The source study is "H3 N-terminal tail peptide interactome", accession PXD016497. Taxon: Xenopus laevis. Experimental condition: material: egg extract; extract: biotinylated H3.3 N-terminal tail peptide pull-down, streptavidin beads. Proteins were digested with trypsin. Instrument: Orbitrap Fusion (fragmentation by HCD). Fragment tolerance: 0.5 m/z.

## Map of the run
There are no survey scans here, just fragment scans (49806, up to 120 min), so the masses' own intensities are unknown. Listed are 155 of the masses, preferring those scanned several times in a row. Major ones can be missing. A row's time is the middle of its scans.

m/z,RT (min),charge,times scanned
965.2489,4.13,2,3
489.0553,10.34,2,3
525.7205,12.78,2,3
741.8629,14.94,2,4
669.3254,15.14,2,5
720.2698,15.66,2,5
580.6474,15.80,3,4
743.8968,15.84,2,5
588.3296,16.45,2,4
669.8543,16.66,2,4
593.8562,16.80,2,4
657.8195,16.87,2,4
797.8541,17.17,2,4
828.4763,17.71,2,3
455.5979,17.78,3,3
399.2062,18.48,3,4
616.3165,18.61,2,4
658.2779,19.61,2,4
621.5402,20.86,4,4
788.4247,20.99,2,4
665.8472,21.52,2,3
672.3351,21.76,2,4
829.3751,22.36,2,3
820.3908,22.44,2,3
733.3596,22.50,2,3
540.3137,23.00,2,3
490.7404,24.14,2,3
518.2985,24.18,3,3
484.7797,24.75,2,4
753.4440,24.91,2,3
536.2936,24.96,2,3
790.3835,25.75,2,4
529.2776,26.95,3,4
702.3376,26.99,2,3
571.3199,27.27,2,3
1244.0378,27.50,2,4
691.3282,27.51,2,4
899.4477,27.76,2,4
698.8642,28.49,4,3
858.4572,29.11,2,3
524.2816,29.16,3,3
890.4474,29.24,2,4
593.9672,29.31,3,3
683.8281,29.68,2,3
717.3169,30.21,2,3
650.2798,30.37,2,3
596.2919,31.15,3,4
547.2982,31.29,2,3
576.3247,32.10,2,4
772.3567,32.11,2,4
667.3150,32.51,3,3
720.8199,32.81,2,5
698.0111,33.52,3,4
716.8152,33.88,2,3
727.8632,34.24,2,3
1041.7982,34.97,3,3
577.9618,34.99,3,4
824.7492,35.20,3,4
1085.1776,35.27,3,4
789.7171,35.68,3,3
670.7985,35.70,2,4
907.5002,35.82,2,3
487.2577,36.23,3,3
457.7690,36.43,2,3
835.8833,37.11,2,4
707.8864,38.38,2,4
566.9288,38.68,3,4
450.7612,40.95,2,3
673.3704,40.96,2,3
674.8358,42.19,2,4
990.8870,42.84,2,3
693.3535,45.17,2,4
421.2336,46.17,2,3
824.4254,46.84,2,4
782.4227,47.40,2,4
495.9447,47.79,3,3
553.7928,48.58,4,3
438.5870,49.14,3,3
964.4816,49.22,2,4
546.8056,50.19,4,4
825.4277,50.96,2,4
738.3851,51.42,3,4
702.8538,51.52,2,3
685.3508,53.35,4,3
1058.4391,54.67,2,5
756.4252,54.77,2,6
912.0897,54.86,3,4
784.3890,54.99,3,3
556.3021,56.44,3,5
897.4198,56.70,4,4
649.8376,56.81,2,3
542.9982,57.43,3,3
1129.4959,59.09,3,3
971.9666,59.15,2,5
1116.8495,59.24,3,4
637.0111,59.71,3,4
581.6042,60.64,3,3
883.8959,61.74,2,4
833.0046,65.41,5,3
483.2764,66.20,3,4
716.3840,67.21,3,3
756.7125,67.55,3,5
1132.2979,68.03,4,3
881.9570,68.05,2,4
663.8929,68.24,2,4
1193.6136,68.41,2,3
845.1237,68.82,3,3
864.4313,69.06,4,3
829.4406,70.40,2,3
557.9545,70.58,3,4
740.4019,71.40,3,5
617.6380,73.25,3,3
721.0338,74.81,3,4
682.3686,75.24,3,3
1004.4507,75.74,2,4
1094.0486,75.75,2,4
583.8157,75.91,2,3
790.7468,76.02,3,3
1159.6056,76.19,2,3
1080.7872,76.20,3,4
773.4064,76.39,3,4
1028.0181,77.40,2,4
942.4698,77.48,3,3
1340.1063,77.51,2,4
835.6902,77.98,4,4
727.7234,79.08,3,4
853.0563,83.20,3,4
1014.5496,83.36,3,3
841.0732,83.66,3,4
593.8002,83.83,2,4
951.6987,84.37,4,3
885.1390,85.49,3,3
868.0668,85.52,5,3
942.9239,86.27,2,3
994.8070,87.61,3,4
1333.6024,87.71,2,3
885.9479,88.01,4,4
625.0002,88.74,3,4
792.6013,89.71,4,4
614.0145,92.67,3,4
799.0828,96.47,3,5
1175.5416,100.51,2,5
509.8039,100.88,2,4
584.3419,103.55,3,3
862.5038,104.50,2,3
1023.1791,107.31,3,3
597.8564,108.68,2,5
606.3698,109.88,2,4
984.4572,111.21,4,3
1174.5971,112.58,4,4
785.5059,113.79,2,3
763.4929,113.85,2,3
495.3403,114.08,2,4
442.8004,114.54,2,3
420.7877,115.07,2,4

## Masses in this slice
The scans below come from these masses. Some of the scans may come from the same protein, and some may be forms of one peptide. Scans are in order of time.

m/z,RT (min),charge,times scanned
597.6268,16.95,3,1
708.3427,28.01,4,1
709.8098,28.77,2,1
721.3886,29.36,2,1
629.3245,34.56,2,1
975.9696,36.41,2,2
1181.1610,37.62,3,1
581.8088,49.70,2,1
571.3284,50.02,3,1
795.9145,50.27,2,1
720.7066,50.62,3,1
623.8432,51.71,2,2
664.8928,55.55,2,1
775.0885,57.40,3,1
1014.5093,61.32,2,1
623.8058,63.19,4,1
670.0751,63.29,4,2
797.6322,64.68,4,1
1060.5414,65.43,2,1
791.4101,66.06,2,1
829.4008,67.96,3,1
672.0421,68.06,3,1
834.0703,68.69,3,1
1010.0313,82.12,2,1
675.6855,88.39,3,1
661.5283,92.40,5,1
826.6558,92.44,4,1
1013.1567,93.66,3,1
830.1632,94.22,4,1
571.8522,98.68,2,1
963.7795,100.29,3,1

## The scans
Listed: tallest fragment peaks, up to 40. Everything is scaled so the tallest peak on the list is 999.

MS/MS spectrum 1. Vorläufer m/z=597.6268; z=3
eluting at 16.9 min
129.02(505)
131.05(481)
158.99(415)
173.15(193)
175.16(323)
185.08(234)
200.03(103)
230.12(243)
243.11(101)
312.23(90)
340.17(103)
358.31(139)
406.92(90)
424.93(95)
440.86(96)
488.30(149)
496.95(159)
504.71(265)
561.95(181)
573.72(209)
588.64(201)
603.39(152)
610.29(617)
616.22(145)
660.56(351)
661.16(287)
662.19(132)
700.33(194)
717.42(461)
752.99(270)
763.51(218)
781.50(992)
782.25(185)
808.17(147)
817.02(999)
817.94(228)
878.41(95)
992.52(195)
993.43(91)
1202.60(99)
Sequence: SAAGAITPQEEEEFRR (99%)
From: DNA replication licensing factor mcm5-A (mcm5-a, P55862)
Explained peaks: 817.02 -> y14²⁺; 781.50 -> y13²⁺; 610.29 -> y9²⁺; 131.05 -> a2; 717.42 -> y11²⁺; 158.99 -> b2; 660.56 -> y10²⁺; 175.16 -> y1; 752.99 -> y12²⁺; 230.12 -> b3; 561.95 -> y8²⁺; 358.31 -> b5; 340.17 -> b5-H2O

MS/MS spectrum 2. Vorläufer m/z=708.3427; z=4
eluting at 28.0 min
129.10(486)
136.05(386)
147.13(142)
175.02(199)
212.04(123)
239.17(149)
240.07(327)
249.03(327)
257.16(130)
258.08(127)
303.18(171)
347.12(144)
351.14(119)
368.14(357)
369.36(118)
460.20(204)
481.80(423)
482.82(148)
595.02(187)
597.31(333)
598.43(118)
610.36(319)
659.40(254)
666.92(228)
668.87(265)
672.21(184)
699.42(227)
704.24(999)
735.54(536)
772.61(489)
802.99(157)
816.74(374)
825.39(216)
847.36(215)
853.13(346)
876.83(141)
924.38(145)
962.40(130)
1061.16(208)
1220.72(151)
Sequence: QQQLEAENHEQYIAADHDLHIATR (99%)
From: Gem nuclear organelle associated protein 8 S homeolog (gemin8.S, A1L2Q9)
Explained peaks: 735.54 -> y19³⁺; 129.10 -> b2²⁺; 481.80 -> y8²⁺; 136.05 -> imm(Y); 368.14 -> b3-NH3; 597.31 -> y5; 240.07 -> b2-NH3; 610.36 -> y11²⁺ or b5-NH3; 666.92 -> y12²⁺; 825.39 -> y7; 1061.16 -> b18²⁺; 460.20 -> y4; 175.02 -> y1; 239.17 -> b2-H2O; 924.38 -> b8-NH3; 347.12 -> y3; 876.83 -> y15²⁺; 257.16 -> b2; 962.40 -> y8; 598.43 -> y5 13C

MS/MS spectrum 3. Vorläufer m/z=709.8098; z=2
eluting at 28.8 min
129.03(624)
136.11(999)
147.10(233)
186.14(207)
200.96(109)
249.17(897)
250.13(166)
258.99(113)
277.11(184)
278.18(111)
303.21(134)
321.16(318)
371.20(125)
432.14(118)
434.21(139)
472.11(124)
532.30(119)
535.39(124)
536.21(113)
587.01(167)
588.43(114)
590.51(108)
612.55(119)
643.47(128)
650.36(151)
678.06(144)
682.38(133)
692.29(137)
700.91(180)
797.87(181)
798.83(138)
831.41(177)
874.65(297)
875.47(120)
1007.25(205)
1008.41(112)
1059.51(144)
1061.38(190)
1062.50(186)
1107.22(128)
Sequence: none found

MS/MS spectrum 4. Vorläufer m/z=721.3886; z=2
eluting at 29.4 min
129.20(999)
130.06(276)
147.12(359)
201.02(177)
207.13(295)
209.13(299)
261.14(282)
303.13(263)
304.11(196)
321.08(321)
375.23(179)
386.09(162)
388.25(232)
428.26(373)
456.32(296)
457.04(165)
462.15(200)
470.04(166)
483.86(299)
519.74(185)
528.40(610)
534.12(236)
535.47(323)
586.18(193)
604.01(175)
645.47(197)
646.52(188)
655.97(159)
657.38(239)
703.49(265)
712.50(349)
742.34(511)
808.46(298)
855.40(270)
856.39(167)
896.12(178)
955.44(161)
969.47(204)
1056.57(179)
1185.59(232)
Sequence: KQETFYTAIVNK (99%)
From: Proliferation-associated SNF2-like protein (XELAEV_18034801mg, A0A974HBG5)
Explained peaks: 129.20 -> y1-H2O; 147.12 -> y1; 712.50 -> p-H2O²⁺; 808.46 -> y7; 456.32 -> y4-NH3; 261.14 -> y2; 657.38 -> y11²⁺; 1185.59 -> y10; 969.47 -> b8; 645.47 -> y6; 519.74 -> y9-H2O²⁺; 1056.57 -> y9; 386.09 -> b3; 955.44 -> y8

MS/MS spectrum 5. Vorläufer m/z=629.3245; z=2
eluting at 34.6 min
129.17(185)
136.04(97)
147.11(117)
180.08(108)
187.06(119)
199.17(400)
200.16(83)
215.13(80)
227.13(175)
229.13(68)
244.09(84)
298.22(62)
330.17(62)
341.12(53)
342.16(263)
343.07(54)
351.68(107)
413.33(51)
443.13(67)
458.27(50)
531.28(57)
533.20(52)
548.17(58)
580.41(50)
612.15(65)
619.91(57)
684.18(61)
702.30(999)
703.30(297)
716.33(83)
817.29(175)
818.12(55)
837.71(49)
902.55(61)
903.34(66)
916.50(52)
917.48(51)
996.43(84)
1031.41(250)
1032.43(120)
Sequence: LLDVDPGASTNR (90%)
From: Formimidoyltransferase-cyclodeaminase (XELAEV_18044802mg, A0A974BZQ9)
Explained peaks: 702.30 -> y7; 199.17 -> a2; 703.30 -> y7 13C; 342.16 -> b3; 1031.41 -> y10; 227.13 -> b2; 817.29 -> y8; 1032.43 -> y10 13C; 351.68 -> y7²⁺; 548.17 -> y5; 531.28 -> y5-NH3; 818.12 -> y8 13C; 916.50 -> y9; 413.33 -> a4

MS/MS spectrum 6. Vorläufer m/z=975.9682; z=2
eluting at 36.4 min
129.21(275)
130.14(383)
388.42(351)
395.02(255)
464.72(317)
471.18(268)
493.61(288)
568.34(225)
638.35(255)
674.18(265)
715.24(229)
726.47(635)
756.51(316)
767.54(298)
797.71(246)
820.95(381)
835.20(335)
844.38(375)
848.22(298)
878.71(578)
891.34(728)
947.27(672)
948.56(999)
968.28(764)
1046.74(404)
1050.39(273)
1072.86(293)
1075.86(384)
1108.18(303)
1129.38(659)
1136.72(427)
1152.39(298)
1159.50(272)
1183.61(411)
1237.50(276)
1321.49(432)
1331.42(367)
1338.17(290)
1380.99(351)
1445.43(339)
Sequence: AVNYSELDKDTPNDLEK (60%)
From: Proliferation-associated SNF2-like protein (XELAEV_18034801mg, A0A974HBG5), if the peptide is right
Explained peaks: 891.34 -> y15²⁺; 129.21 -> y1-H2O; 715.24 -> y6; 568.34 -> b10²⁺

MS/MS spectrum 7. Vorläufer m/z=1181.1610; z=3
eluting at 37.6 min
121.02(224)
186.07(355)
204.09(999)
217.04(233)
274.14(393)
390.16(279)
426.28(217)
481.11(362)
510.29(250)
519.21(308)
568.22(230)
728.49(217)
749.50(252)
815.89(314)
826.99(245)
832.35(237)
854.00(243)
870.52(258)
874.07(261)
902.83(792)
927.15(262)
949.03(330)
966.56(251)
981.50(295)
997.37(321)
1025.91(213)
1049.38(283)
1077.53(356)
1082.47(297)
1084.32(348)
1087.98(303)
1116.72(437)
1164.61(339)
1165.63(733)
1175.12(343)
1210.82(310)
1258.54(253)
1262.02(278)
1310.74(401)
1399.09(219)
Sequence: no peptide assigned

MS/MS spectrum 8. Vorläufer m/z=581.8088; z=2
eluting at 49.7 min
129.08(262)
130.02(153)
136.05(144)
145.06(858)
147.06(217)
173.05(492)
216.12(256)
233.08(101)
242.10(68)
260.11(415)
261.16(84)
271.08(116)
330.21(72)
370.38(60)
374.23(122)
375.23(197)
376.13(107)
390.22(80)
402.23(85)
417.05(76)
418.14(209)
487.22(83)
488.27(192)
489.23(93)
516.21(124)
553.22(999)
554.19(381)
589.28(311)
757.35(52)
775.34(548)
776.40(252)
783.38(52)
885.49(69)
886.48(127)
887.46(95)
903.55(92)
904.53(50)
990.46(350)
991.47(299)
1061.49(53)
Sequence: TASQWTIDLK (99%)
From: Peroxisomal multifunctional enzyme type 2 (hsd17b4.L, Q6GMC3)
Explained peaks: 145.06 -> a2; 775.34 -> y6; 173.05 -> b2; 260.11 -> y2 or b3; 990.46 -> y8; 589.28 -> y5; 129.08 -> y1-H2O; 776.40 -> y6 13C; 147.06 -> y1; 375.23 -> y3; 488.27 -> y4; 886.48 -> y7-NH3 or b8-NH3; 903.55 -> y7; 1061.49 -> y9; 757.35 -> y6-H2O; 904.53 -> y7 13C

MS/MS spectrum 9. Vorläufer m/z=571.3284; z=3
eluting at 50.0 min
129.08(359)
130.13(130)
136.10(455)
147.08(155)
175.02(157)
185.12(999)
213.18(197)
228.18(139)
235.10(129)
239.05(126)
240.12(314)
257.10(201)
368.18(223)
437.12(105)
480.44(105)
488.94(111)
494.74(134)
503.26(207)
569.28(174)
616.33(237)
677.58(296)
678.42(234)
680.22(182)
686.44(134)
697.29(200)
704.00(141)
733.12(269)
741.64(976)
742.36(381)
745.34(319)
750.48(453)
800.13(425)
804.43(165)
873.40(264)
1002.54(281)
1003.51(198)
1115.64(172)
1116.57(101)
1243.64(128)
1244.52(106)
Sequence: LVQQQLEKELNTLR (99%)
From: Signal recognition particle receptor subunit beta (XELAEV_18027940mg, A0A974CX81)
Explained peaks: 185.12 -> a2; 750.48 -> y12²⁺; 800.13 -> y13²⁺; 745.34 -> y6; 677.58 -> y11-H2O²⁺; 1002.54 -> y8; 873.40 -> y7; 616.33 -> y5; 503.26 -> y4; 1003.51 -> y8 13C; 213.18 -> b2; 569.28 -> a5; 1115.64 -> y9; 175.02 -> y1; 704.00 -> b12-H2O²⁺; 686.44 -> y11²⁺; 235.10 -> b4²⁺; 1243.64 -> y10; 1244.52 -> y10 13C; 437.12 -> y7²⁺; 1116.57 -> y9 13C

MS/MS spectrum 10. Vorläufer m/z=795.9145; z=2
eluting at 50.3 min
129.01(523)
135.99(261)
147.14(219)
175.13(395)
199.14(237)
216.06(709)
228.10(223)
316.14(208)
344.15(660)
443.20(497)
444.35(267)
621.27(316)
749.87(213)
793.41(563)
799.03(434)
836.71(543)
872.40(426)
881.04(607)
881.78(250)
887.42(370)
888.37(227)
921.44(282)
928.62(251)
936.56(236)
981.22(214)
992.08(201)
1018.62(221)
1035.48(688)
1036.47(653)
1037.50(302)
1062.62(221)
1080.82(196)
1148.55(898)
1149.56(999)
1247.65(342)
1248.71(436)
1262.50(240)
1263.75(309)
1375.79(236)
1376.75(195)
Sequence: SQQVLNQGDVFTVR (99%)
From: GRAM domain-containing protein (XELAEV_18007956mg, A0A974E1T0)
Explained peaks: 1148.55 -> y10; 216.06 -> b2; 1035.48 -> y9; 344.15 -> b3; 793.41 -> y7; 443.20 -> b4; 175.13 -> y1; 1247.65 -> y11; 621.27 -> y5; 921.44 -> y8; 199.14 -> b2-NH3; 1375.79 -> y12; 316.14 -> a3; 1376.75 -> y12 13C

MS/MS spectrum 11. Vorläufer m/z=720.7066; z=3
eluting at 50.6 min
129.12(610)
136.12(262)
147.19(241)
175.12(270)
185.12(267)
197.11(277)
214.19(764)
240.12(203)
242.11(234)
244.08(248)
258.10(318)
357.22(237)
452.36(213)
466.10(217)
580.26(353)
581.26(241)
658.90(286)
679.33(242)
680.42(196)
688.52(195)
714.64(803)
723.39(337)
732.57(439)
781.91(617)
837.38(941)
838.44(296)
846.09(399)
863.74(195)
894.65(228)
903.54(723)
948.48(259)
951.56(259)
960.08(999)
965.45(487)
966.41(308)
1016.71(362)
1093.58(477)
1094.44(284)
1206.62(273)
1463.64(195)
Sequence: QLLDQVEQIQKEQNYQR (99%)
From: LOC398475 protein (LOC398475, Q7ZYH8)
Explained peaks: 960.08 -> y15²⁺; 837.38 -> y6; 714.64 -> p-H2O³⁺; 214.19 -> a2; 903.54 -> y14²⁺; 781.91 -> y12²⁺; 965.45 -> y7; 1093.58 -> y8; 732.57 -> y11²⁺; 846.09 -> y13²⁺; 1016.71 -> y16²⁺; 580.26 -> y4; 723.39 -> y11-H2O²⁺; 966.41 -> y7 13C; 838.44 -> y6 13C; 658.90 -> y10-H2O²⁺; 1094.44 -> y8 13C; 1206.62 -> y9; 175.12 -> y1; 136.12 -> imm(Y); 948.48 -> y7-NH3; 679.33 -> b6-H2O; 242.11 -> b2; 894.65 -> y14-H2O²⁺; 466.10 -> y3; 1463.64 -> y11

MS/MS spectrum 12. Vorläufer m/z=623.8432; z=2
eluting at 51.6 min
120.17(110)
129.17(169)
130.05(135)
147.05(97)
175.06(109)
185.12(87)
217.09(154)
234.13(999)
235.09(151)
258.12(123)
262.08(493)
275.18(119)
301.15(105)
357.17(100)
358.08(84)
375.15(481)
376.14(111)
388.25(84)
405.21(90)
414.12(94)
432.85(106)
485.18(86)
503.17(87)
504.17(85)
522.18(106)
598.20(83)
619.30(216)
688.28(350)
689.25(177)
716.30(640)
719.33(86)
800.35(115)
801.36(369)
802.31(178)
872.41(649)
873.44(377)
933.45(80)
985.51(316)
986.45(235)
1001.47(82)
Sequence: NFIALGQDIQK (99%)
From: Uncharacterized protein LOC100653491 (caprin1.L, B7ZQZ7)
Explained peaks: 234.13 -> a2; 872.41 -> y8; 262.08 -> b2; 375.15 -> b3; 873.44 -> y8 13C; 801.36 -> y7; 688.28 -> y6; 985.51 -> y9; 986.45 -> y9 13C; 802.31 -> y7 13C; 689.25 -> y6 13C; 258.12 -> y2-NH3; 275.18 -> y2; 376.14 -> b3 13C; 120.17 -> imm(F); 357.17 -> b3-H2O; 147.05 -> y1; 503.17 -> y4; 485.18 -> y4-H2O; 388.25 -> y3; 598.20 -> b6-H2O

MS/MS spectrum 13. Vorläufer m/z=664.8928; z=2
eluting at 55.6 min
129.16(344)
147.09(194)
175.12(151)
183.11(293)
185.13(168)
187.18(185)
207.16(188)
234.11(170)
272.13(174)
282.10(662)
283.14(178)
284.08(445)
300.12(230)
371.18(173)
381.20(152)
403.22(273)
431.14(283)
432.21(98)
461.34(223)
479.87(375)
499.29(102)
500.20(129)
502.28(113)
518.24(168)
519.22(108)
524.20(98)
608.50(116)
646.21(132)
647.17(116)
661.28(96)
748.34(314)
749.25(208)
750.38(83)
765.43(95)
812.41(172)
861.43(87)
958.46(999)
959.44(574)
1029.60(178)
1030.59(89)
Sequence: VSLAPISTVSNIK (99%)
From: Ubiquitin-associated protein 1 (ubap1.L, A0A8J1M8J0)
Explained peaks: 958.46 -> y9; 282.10 -> b3-H2O; 959.44 -> y9 13C; 479.87 -> y9²⁺; 129.16 -> y1-H2O; 748.34 -> y7; 431.14 -> y8²⁺; 300.12 -> b3; 461.34 -> y4; 147.09 -> y1; 187.18 -> b2; 1029.60 -> y10; 272.13 -> a3; 371.18 -> b4; 661.28 -> y6; 1030.59 -> y10 13C; 861.43 -> y8

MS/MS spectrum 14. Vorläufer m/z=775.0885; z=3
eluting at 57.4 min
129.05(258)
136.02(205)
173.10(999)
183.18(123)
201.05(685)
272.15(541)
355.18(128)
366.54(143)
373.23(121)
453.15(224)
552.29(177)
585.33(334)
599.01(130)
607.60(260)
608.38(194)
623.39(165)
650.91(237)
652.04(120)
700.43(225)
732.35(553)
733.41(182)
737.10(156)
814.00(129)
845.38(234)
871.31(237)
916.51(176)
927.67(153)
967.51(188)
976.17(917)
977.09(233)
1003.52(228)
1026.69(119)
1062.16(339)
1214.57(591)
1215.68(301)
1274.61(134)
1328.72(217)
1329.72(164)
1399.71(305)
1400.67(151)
Sequence: TVATPLNQVANPNSAIFGGAKPR (99%)
From: Eukaryotic translation initiation factor 4H (eif4h.S, Q6PAA5)
Explained peaks: 173.10 -> a2; 976.17 -> y19²⁺; 201.05 -> b2; 1214.57 -> y12; 732.35 -> y7; 272.15 -> y2 or b3; 1062.16 -> y21²⁺; 585.33 -> y6; 1399.71 -> y14; 1215.68 -> y12 13C; 607.60 -> y12²⁺; 871.31 -> y17²⁺; 845.38 -> y8; 1003.52 -> y10; 700.43 -> y14²⁺; 453.15 -> b5-NH3 or y4-H2O; 1328.72 -> y13; 733.41 -> y7 13C; 916.51 -> y9; 1329.72 -> y13 13C; 927.67 -> y18²⁺; 1400.67 -> y14 13C; 599.01 -> y12-H2O²⁺; 814.00 -> y16²⁺; 355.18 -> b4-H2O; 373.23 -> b4; 1026.69 -> y20²⁺ or b21²⁺

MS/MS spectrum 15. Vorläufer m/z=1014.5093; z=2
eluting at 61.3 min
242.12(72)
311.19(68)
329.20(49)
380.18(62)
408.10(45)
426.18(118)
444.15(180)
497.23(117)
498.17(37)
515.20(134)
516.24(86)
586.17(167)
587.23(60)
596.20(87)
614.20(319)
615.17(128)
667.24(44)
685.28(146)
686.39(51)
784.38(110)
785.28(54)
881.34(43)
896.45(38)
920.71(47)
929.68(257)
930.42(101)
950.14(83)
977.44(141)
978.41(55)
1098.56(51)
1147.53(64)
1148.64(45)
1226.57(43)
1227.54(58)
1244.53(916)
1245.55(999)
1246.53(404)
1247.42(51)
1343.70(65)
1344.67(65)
Sequence: AVPGSSDAVPGIGNIQSEAMK (90%)
From: Uncharacterized protein LOC100653491 (caprin1.L, B7ZQZ7)
Explained peaks: 1244.53 -> y12; 614.20 -> b7; 929.68 -> y19²⁺; 586.17 -> a7; 685.28 -> b8; 977.44 -> y9; 615.17 -> b7 13C; 784.38 -> b9; 596.20 -> b7-H2O; 1344.67 -> y13 13C; 1343.70 -> y13; 1147.53 -> y11; 1227.54 -> y12-NH3; 978.41 -> y9 13C; 785.28 -> b9 13C; 686.39 -> b8 13C; 1148.64 -> y11 13C; 667.24 -> b8-H2O; 881.34 -> b10; 1226.57 -> y12-H2O

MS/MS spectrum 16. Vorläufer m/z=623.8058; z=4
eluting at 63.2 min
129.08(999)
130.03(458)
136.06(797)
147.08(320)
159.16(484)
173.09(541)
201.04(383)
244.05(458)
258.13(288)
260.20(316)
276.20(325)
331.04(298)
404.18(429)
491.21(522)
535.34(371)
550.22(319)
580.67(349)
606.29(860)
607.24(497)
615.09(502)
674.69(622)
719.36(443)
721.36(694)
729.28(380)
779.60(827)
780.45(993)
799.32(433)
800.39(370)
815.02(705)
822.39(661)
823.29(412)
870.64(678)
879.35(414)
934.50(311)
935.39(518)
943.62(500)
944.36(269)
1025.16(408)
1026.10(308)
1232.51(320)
Sequence: LSDQYEQASTHLWDVLDSKEK (99%)
From: Uncharacterized protein LOC100653491 (caprin1.L, B7ZQZ7)
Explained peaks: 129.08 -> y1-H2O; 780.45 -> b13²⁺; 606.29 -> y5; 779.60 -> y13²⁺; 136.06 -> imm(Y); 815.02 -> y14²⁺; 173.09 -> a2; 491.21 -> y4; 935.39 -> b8; 943.62 -> y16²⁺; 159.16 -> imm(W); 719.36 -> y6; 404.18 -> y3; 879.35 -> y15²⁺; 1025.16 -> y17²⁺; 201.04 -> b2; 276.20 -> y2; 147.08 -> y1; 258.13 -> y2-H2O; 944.36 -> b16²⁺

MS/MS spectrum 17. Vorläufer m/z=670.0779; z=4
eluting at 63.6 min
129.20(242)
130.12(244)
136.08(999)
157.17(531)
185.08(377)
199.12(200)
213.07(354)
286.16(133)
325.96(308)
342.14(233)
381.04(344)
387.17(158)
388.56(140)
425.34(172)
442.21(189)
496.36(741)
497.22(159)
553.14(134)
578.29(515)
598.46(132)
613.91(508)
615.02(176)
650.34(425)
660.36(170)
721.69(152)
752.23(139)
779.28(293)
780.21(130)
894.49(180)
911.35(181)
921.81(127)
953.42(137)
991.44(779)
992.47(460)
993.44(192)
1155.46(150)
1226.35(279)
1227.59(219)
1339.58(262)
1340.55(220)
Sequence: ALPDDTPIHYTDALYPDEPQLHR (90%)
From: Receptor expression-enhancing protein 4 (reep4, Q6AZM3)
Explained peaks: 136.08 -> imm(Y); 991.44 -> y8; 496.36 -> y8²⁺; 157.17 -> a2 or y1-H2O; 992.47 -> y8 13C; 650.34 -> y5; 185.08 -> b2; 213.07 -> y3²⁺; 325.96 -> y5²⁺; 779.28 -> y6; 1339.58 -> b12; 1340.55 -> b12 13C; 199.12 -> b4²⁺; 894.49 -> y7; 425.34 -> y3; 553.14 -> y4; 780.21 -> y6 13C

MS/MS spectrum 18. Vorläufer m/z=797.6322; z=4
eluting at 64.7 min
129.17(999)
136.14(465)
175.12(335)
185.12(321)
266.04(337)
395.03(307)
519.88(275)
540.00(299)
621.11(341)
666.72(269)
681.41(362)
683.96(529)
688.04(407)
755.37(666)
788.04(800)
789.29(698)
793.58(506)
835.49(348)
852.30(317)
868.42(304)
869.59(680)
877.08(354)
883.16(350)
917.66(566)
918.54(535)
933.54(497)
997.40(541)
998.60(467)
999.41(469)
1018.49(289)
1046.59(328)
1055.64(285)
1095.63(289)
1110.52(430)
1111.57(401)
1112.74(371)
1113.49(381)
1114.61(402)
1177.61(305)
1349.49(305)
Sequence: HQEPETLKDLYNQDDNHLELGNFYVR (99%)
From: Vacuolar protein sorting-associated protein 16 homolog (vps16.S, A0A1L8HBP7)
Explained peaks: 755.37 -> y6; 917.66 -> y15²⁺; 997.40 -> y8; 999.41 -> y16²⁺; 136.14 -> imm(Y); 1110.52 -> y9; 1113.49 -> y18²⁺; 681.41 -> y11²⁺; 621.11 -> b5; 266.04 -> b2; 175.12 -> y1; 395.03 -> b3; 868.42 -> y7; 540.00 -> b9²⁺; 1095.63 -> b18²⁺; 1055.64 -> y17²⁺; 666.72 -> y16³⁺

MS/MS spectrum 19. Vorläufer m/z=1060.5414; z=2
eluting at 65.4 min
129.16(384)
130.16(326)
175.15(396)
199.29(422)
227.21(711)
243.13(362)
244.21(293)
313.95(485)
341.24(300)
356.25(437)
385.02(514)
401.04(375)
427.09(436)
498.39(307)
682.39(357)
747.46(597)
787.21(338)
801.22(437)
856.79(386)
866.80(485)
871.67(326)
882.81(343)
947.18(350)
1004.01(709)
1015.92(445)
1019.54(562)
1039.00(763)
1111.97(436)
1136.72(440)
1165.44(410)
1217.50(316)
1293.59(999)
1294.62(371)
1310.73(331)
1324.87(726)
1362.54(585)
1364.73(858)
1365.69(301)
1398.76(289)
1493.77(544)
Sequence: LLEAAEEAGEVENIEKFTK (90%)
From: Flap endonuclease 1-A (fen1-a, P70040)
Explained peaks: 1293.59 -> y11; 1364.73 -> y12; 227.21 -> b2; 1004.01 -> y18²⁺; 747.46 -> y13²⁺ or y6-H2O; 1493.77 -> y13; 356.25 -> b3; 199.29 -> a2; 129.16 -> y1-H2O; 1294.62 -> y11 13C; 498.39 -> b5; 1365.69 -> y12 13C

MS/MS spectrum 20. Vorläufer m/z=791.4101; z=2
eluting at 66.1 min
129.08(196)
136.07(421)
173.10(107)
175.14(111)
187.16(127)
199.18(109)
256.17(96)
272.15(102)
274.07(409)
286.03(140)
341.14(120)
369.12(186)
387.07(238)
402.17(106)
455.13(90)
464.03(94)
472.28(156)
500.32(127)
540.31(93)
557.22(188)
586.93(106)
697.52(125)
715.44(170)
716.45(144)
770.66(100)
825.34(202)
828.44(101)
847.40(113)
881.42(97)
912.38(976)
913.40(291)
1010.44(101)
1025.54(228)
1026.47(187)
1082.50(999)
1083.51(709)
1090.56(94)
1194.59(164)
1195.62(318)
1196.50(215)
Sequence: LGDTLGISYSEIASR (99%)
From: Vacuolar protein sorting-associated protein 16 homolog (vps16.S, A0A1L8HBP7)
Explained peaks: 1082.50 -> y10; 912.38 -> y8; 1083.51 -> y10 13C; 136.07 -> imm(Y); 1195.62 -> y11; 913.40 -> y8 13C; 387.07 -> b4; 1025.54 -> y9; 1196.50 -> y11 13C; 825.34 -> y7; 557.22 -> b6; 1026.47 -> y9 13C; 369.12 -> b4-H2O; 472.28 -> a5; 286.03 -> b3; 500.32 -> b5; 175.14 -> y1

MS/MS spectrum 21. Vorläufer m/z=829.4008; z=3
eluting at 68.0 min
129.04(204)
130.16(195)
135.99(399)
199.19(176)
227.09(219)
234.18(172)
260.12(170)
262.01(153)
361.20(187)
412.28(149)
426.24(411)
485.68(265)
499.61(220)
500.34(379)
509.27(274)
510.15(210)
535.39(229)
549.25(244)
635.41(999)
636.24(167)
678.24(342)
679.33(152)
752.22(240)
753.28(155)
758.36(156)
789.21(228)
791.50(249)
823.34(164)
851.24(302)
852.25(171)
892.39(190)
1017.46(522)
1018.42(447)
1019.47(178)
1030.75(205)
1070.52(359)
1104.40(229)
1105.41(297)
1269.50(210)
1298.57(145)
Sequence: SQDHFHVFVGDLSPEISTDDIK (99%)
From: RRM domain-containing protein (XELAEV_18020360mg, A0A974HQY0)
Explained peaks: 635.41 -> b11²⁺; 1017.46 -> y9; 426.24 -> b7²⁺; 678.24 -> y6; 851.24 -> b7; 1105.41 -> b20-NH3²⁺ or b20-H2O²⁺; 509.27 -> y9²⁺; 791.50 -> y7; 549.25 -> b9²⁺; 752.22 -> b6; 1104.40 -> y10; 499.61 -> b8²⁺; 1269.50 -> b11; 129.04 -> y1-H2O; 852.25 -> b7 13C; 260.12 -> y2; 679.33 -> y6 13C

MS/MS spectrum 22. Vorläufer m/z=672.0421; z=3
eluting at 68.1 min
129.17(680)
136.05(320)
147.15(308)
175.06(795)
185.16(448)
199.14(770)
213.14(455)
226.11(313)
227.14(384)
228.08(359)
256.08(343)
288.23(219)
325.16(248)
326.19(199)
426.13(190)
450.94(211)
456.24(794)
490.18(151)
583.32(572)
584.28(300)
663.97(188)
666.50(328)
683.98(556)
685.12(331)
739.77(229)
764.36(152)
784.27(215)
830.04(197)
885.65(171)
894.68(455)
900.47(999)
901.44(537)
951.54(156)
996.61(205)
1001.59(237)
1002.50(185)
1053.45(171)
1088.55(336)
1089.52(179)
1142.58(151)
Sequence: LLEYEPKSEDQVPLLLK (90%)
From: Vacuolar protein sorting-associated protein 16 homolog (vps16.S, A0A1L8HBP7)
Explained peaks: 456.24 -> y12³⁺; 199.14 -> a2; 129.17 -> y1-H2O; 583.32 -> y5; 683.98 -> y12²⁺; 894.68 -> y15²⁺; 227.14 -> b2; 136.05 -> imm(Y); 147.15 -> y1; 739.77 -> y13-H2O²⁺ or y13-NH3²⁺; 830.04 -> y14²⁺; 885.65 -> y15-H2O²⁺

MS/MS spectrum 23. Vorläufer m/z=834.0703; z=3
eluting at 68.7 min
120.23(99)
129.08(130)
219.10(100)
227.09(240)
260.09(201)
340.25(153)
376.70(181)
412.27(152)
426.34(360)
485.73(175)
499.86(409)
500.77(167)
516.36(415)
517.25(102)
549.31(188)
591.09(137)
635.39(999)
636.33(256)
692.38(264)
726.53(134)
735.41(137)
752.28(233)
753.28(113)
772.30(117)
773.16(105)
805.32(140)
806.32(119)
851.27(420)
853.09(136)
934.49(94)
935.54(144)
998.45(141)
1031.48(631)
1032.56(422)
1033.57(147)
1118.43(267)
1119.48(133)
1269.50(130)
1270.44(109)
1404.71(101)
Sequence: SQDHFHVFVGDLSPEITTDDIK (99%)
From: a variant or close relative of RRM domain-containing protein (XELAEV_18020360mg, A0A974HQY0)
Explained peaks: 635.39 -> b11²⁺; 1031.48 -> y9; 1032.56 -> y9 13C; 851.27 -> b7; 516.36 -> y9²⁺; 499.86 -> b8²⁺; 426.34 -> b7²⁺; 1118.43 -> y10; 752.28 -> b6 or y14²⁺; 260.09 -> y2; 549.31 -> b9²⁺; 376.70 -> b6²⁺; 998.45 -> b8; 805.32 -> y7; 591.09 -> y5; 735.41 -> b13²⁺; 1119.48 -> y10 13C; 1269.50 -> b11; 129.08 -> y1-H2O; 1270.44 -> b11 13C; 934.49 -> y8 or y17-H2O²⁺

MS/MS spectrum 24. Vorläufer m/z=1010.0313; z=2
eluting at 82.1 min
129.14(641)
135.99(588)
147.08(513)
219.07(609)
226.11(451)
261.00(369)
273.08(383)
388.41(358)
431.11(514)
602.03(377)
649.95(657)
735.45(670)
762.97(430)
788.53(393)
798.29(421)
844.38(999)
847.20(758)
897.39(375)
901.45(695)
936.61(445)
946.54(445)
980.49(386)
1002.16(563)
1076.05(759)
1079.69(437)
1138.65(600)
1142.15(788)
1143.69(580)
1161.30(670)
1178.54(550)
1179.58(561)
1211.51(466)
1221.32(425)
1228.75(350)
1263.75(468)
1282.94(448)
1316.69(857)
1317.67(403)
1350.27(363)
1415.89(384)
Sequence: FAIGSQVSEHSIIQDFLK (90%)
From: DNA replication licensing factor mcm5-A (mcm5-a, P55862) (or a close relative)
Explained peaks: 844.38 -> y15²⁺; 1316.69 -> y11; 901.45 -> b9-H2O or y16²⁺; 129.14 -> y1-H2O; 219.07 -> b2; 147.08 -> y1; 936.61 -> y17²⁺; 1317.67 -> y11 13C; 1415.89 -> y12

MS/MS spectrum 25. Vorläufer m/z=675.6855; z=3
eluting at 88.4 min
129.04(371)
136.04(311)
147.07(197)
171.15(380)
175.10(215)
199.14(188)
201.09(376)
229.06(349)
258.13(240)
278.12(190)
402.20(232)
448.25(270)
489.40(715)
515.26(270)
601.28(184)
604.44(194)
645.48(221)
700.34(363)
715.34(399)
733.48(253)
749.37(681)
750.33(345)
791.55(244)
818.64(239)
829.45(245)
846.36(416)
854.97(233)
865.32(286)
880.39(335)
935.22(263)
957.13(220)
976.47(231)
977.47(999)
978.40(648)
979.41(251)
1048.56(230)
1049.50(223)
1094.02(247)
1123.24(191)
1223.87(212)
Sequence: VVSQYSSLLAPMSVDAVMK (90%)
From: a variant or close relative of T-complex protein 1 subunit delta (cct4.L, Q6GN66)
Explained peaks: 977.47 -> y9 or b9; 489.40 -> y9²⁺ or b9²⁺; 749.37 -> y7; 846.36 -> b8-H2O; 171.15 -> a2; 129.04 -> y1-H2O; 750.33 -> y7 13C; 880.39 -> y8; 136.04 -> imm(Y); 448.25 -> y4; 258.13 -> a3; 1048.56 -> b10 or y10; 147.07 -> y1; 278.12 -> y2; 199.14 -> b2

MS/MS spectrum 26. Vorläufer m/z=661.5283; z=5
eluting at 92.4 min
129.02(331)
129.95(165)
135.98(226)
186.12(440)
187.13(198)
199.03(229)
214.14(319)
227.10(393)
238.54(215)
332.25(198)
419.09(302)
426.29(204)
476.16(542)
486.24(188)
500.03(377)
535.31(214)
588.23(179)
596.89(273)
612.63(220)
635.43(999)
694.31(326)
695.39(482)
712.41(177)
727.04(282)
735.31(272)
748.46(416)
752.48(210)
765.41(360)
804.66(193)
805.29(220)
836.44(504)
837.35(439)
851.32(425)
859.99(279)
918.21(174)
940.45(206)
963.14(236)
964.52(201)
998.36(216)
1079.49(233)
Compared with scan 21, this peptide measures about 817.42 Da heavier. The peaks in common include scan 21's b6, b7, b7²⁺, b8²⁺ and b11²⁺. Moved by the same mass, divided by the ion's charge: that scan's y9²⁺ to 918.21 (y17²⁺ here).
Sequence: SQDHFHVFVGDLSPEISTDDIKAAFAPFGR (90%)
From: RRM domain-containing protein (XELAEV_18020360mg, A0A974HQY0)
Explained peaks: 635.43 -> b11²⁺; 476.16 -> y4; 836.44 -> y8; 851.32 -> b7; 748.46 -> y14²⁺; 500.03 -> b8²⁺; 765.41 -> y7; 694.31 -> y6; 214.14 -> y2-H2O; 596.89 -> y11²⁺; 735.31 -> b13²⁺ or b6-NH3; 1079.49 -> b9-H2O; 199.03 -> b2-NH3; 612.63 -> y17³⁺; 805.29 -> y15²⁺; 998.36 -> b8; 238.54 -> y4²⁺; 752.48 -> b6; 426.29 -> b7²⁺; 964.52 -> y9; 918.21 -> y17²⁺

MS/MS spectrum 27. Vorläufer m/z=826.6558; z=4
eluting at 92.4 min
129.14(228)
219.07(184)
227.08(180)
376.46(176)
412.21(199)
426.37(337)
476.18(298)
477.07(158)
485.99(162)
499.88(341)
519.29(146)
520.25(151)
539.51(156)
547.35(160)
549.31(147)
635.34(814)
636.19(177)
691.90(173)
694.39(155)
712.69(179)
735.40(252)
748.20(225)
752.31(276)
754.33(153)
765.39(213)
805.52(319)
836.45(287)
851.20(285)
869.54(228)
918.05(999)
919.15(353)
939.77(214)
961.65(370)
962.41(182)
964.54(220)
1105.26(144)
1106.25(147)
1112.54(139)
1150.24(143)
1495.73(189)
The same neutral mass as scan 26, in a different charge state and at about the same time. The peaks in common include scan 26's b8²⁺, b11²⁺, y4, y6, y7, y8, y9 and y17²⁺.
Sequence: SQDHFHVFVGDLSPEISTDDIKAAFAPFGR (99%)
From: RRM domain-containing protein (XELAEV_18020360mg, A0A974HQY0)
Explained peaks: 918.05 -> y17²⁺; 635.34 -> b11²⁺; 961.65 -> y18²⁺; 499.88 -> b8²⁺; 426.37 -> b7²⁺; 476.18 -> y4; 836.45 -> y8; 752.31 -> b6; 735.40 -> b13²⁺; 869.54 -> y16²⁺; 964.54 -> y9; 765.39 -> y7; 1495.73 -> y14; 691.90 -> b12²⁺; 547.35 -> y5; 539.51 -> y10²⁺; 694.39 -> y6; 549.31 -> b9²⁺; 1105.26 -> b20-H2O²⁺

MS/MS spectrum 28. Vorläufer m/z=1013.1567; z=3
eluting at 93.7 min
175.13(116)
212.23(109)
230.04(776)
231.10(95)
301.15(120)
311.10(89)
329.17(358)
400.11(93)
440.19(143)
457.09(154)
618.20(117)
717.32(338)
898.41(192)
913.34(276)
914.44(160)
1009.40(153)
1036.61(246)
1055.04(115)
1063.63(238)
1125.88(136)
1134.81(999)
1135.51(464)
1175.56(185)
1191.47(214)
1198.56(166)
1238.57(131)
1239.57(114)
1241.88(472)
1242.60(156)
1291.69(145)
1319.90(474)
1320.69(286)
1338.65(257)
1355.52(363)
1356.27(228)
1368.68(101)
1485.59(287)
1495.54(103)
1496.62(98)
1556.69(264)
Sequence: DNVAGVTLPVFEHYQEGGDSYELTGLAR (90%)
From: V-type proton ATPase subunit D (XELAEV_18040150mg, A0A974C902)
Explained peaks: 1134.81 -> y20²⁺; 230.04 -> b2; 1319.90 -> y24²⁺; 1241.88 -> y22²⁺; 1355.52 -> y25²⁺; 329.17 -> b3; 1036.61 -> y18²⁺; 1191.47 -> y21²⁺; 898.41 -> y16²⁺; 1242.60 -> b12; 457.09 -> b5; 1009.40 -> y9; 440.19 -> b5-NH3; 1238.57 -> y12; 301.15 -> a3; 175.13 -> y1; 1239.57 -> y12 13C; 1495.54 -> y14; 1496.62 -> y14 13C; 400.11 -> b4; 311.10 -> b3-H2O

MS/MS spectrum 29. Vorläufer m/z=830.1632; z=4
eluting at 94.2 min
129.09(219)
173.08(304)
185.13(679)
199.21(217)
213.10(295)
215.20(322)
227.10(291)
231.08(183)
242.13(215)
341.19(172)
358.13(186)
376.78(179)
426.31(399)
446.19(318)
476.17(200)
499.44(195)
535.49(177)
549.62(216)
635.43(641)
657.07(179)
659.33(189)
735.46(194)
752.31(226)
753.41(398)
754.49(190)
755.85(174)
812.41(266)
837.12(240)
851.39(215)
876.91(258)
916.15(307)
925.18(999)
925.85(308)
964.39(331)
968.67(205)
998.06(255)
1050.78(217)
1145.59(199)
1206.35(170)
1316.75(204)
Against scan 23, this peptide measures about 817.43 Da heavier. Recurring here: that scan's b6²⁺, b7, b7²⁺, b9²⁺ and b11²⁺. Moved by the same mass, divided by the ion's charge: that scan's y9²⁺ to 925.18 (y17²⁺ here).
Sequence: SQDHFHVFVGDLSPEITTDDIKAAFAPFGR (90%)
From: a variant or close relative of RRM domain-containing protein (XELAEV_18020360mg, A0A974HQY0)
Explained peaks: 925.18 -> y17²⁺; 635.43 -> b11²⁺; 426.31 -> b7²⁺; 964.39 -> y9; 916.15 -> y17-H2O²⁺; 812.41 -> y15²⁺; 876.91 -> y16²⁺; 752.31 -> b6; 549.62 -> b9²⁺; 851.39 -> b7; 968.67 -> y18²⁺; 476.17 -> y4; 376.78 -> b6²⁺

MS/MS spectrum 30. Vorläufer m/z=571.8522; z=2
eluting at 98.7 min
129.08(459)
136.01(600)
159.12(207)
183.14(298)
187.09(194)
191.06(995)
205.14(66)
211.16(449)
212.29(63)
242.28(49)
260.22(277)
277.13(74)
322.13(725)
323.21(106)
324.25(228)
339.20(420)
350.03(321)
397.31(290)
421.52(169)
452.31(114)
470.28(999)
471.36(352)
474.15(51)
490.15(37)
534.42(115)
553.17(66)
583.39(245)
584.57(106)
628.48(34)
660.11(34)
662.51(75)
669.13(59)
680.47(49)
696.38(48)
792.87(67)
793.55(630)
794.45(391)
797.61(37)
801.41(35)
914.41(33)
Sequence: YWPIIPLKL (99%)
From: Gem nuclear organelle associated protein 8 S homeolog (gemin8.S, A1L2Q9)
Explained peaks: 470.28 -> y4; 322.13 -> a2; 793.55 -> y7; 794.45 -> y7 13C; 471.36 -> y4 13C; 350.03 -> b2; 397.31 -> y7²⁺; 260.22 -> y2; 583.39 -> y5; 159.12 -> imm(W); 452.31 -> y4-H2O; 584.57 -> y5 13C; 242.28 -> y2-H2O; 696.38 -> y6

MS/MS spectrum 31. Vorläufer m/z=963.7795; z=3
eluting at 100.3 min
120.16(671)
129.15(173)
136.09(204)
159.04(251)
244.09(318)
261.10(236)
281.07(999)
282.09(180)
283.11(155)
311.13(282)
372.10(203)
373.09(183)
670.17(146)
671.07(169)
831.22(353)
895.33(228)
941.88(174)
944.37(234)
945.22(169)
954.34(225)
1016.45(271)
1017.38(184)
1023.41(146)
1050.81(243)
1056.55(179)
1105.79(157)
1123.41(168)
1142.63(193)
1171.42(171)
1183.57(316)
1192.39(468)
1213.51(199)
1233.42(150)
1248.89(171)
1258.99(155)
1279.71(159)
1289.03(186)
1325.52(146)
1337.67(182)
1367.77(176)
Sequence: WANANEGGSEPVNLLAEDRDEDLLFD (60%)
From: V-type proton ATPase subunit D (XELAEV_18040150mg, A0A974C902), if the peptide is right
Explained peaks: 281.07 -> y2; 120.16 -> imm(F); 1192.39 -> b22²⁺; 1016.45 -> b10; 159.04 -> imm(W); 372.10 -> b3; 1017.38 -> b10 13C; 1337.67 -> y11; 1248.89 -> b23²⁺

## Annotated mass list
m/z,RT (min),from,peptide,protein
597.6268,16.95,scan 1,SAAGAITPQEEEEFRR,mcm5-a
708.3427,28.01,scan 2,QQQLEAENHEQYIAADHDLHIATR,gemin8.S
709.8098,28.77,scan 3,unlabelled,-
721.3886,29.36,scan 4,KQETFYTAIVNK,Proliferation-associated SNF2-like protein (A0A974HBG5)
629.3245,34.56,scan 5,LLDVDPGASTNR,Formimidoyltransferase-cyclodeaminase (A0A974BZQ9)
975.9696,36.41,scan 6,AVNYSELDKDTPNDLEK (uncertain),"Proliferation-associated SNF2-like protein (A0A974HBG5), if the peptide is right"
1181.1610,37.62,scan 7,unlabelled,-
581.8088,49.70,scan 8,TASQWTIDLK,hsd17b4.L
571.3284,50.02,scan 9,LVQQQLEKELNTLR,Signal recognition particle receptor subunit beta (A0A974CX81)
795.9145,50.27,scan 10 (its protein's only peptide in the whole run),SQQVLNQGDVFTVR,GRAM domain-containing protein (A0A974E1T0) (rests on one peptide)
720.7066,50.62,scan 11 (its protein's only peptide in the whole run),QLLDQVEQIQKEQNYQR,LOC398475 protein (Q7ZYH8) (rests on one peptide)
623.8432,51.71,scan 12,NFIALGQDIQK,caprin1.L
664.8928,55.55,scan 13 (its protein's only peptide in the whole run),VSLAPISTVSNIK,ubap1.L (rests on one peptide)
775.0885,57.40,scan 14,TVATPLNQVANPNSAIFGGAKPR,eif4h.S
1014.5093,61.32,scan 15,AVPGSSDAVPGIGNIQSEAMK,caprin1.L
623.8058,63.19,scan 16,LSDQYEQASTHLWDVLDSKEK,caprin1.L
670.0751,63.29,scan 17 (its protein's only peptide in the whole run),ALPDDTPIHYTDALYPDEPQLHR,reep4 (rests on one peptide)
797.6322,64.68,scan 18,HQEPETLKDLYNQDDNHLELGNFYVR,vps16.S
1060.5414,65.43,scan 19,LLEAAEEAGEVENIEKFTK,fen1-a
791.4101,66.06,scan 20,LGDTLGISYSEIASR,vps16.S
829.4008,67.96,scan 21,SQDHFHVFVGDLSPEISTDDIK,RRM domain-containing protein (A0A974HQY0)
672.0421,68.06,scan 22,LLEYEPKSEDQVPLLLK,vps16.S
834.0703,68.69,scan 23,SQDHFHVFVGDLSPEITTDDIK,a variant or close relative of RRM domain-containing protein (A0A974HQY0)
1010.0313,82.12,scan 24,FAIGSQVSEHSIIQDFLK,mcm5-a (or a close relative)
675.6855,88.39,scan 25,VVSQYSSLLAPMSVDAVMK,a variant or close relative of cct4.L
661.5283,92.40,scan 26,SQDHFHVFVGDLSPEISTDDIKAAFAPFGR,RRM domain-containing protein (A0A974HQY0)
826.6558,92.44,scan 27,SQDHFHVFVGDLSPEISTDDIKAAFAPFGR,RRM domain-containing protein (A0A974HQY0)
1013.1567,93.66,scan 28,DNVAGVTLPVFEHYQEGGDSYELTGLAR,V-type proton ATPase subunit D (A0A974C902)
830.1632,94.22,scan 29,SQDHFHVFVGDLSPEITTDDIKAAFAPFGR,a variant or close relative of RRM domain-containing protein (A0A974HQY0)
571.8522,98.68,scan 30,YWPIIPLKL,gemin8.S
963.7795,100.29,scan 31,WANANEGGSEPVNLLAEDRDEDLLFD (uncertain),"V-type proton ATPase subunit D (A0A974C902), if the peptide is right"

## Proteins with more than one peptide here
- Scans 1 and 24: 2 peptides of DNA replication licensing factor mcm5-A (mcm5-a, P55862). These scans cover residues 310-325 and 684-701 of its 735 residues. 1 of the peptides could also come from a close relative.
- Scans 2 and 30: 2 peptides of Gem nuclear organelle associated protein 8 S homeolog (gemin8.S, A1L2Q9). These scans cover residues 150-173 and 224-232 of its 232 residues.
- Scans 12, 15 and 16: 3 peptides of Uncharacterized protein LOC100653491 (caprin1.L, B7ZQZ7). These scans cover residues 9-29, 89-99 and 177-197 of its 665 residues.
- Scans 18, 20 and 22: 3 peptides of Vacuolar protein sorting-associated protein 16 homolog (vps16.S, A0A1L8HBP7). These scans cover residues 508-522, 535-551 and 607-632 of its 836 residues.
- Scans 21, 23, 26, 27 and 29: 4 peptides of RRM domain-containing protein (XELAEV_18020360mg, A0A974HQY0) or of its close relatives.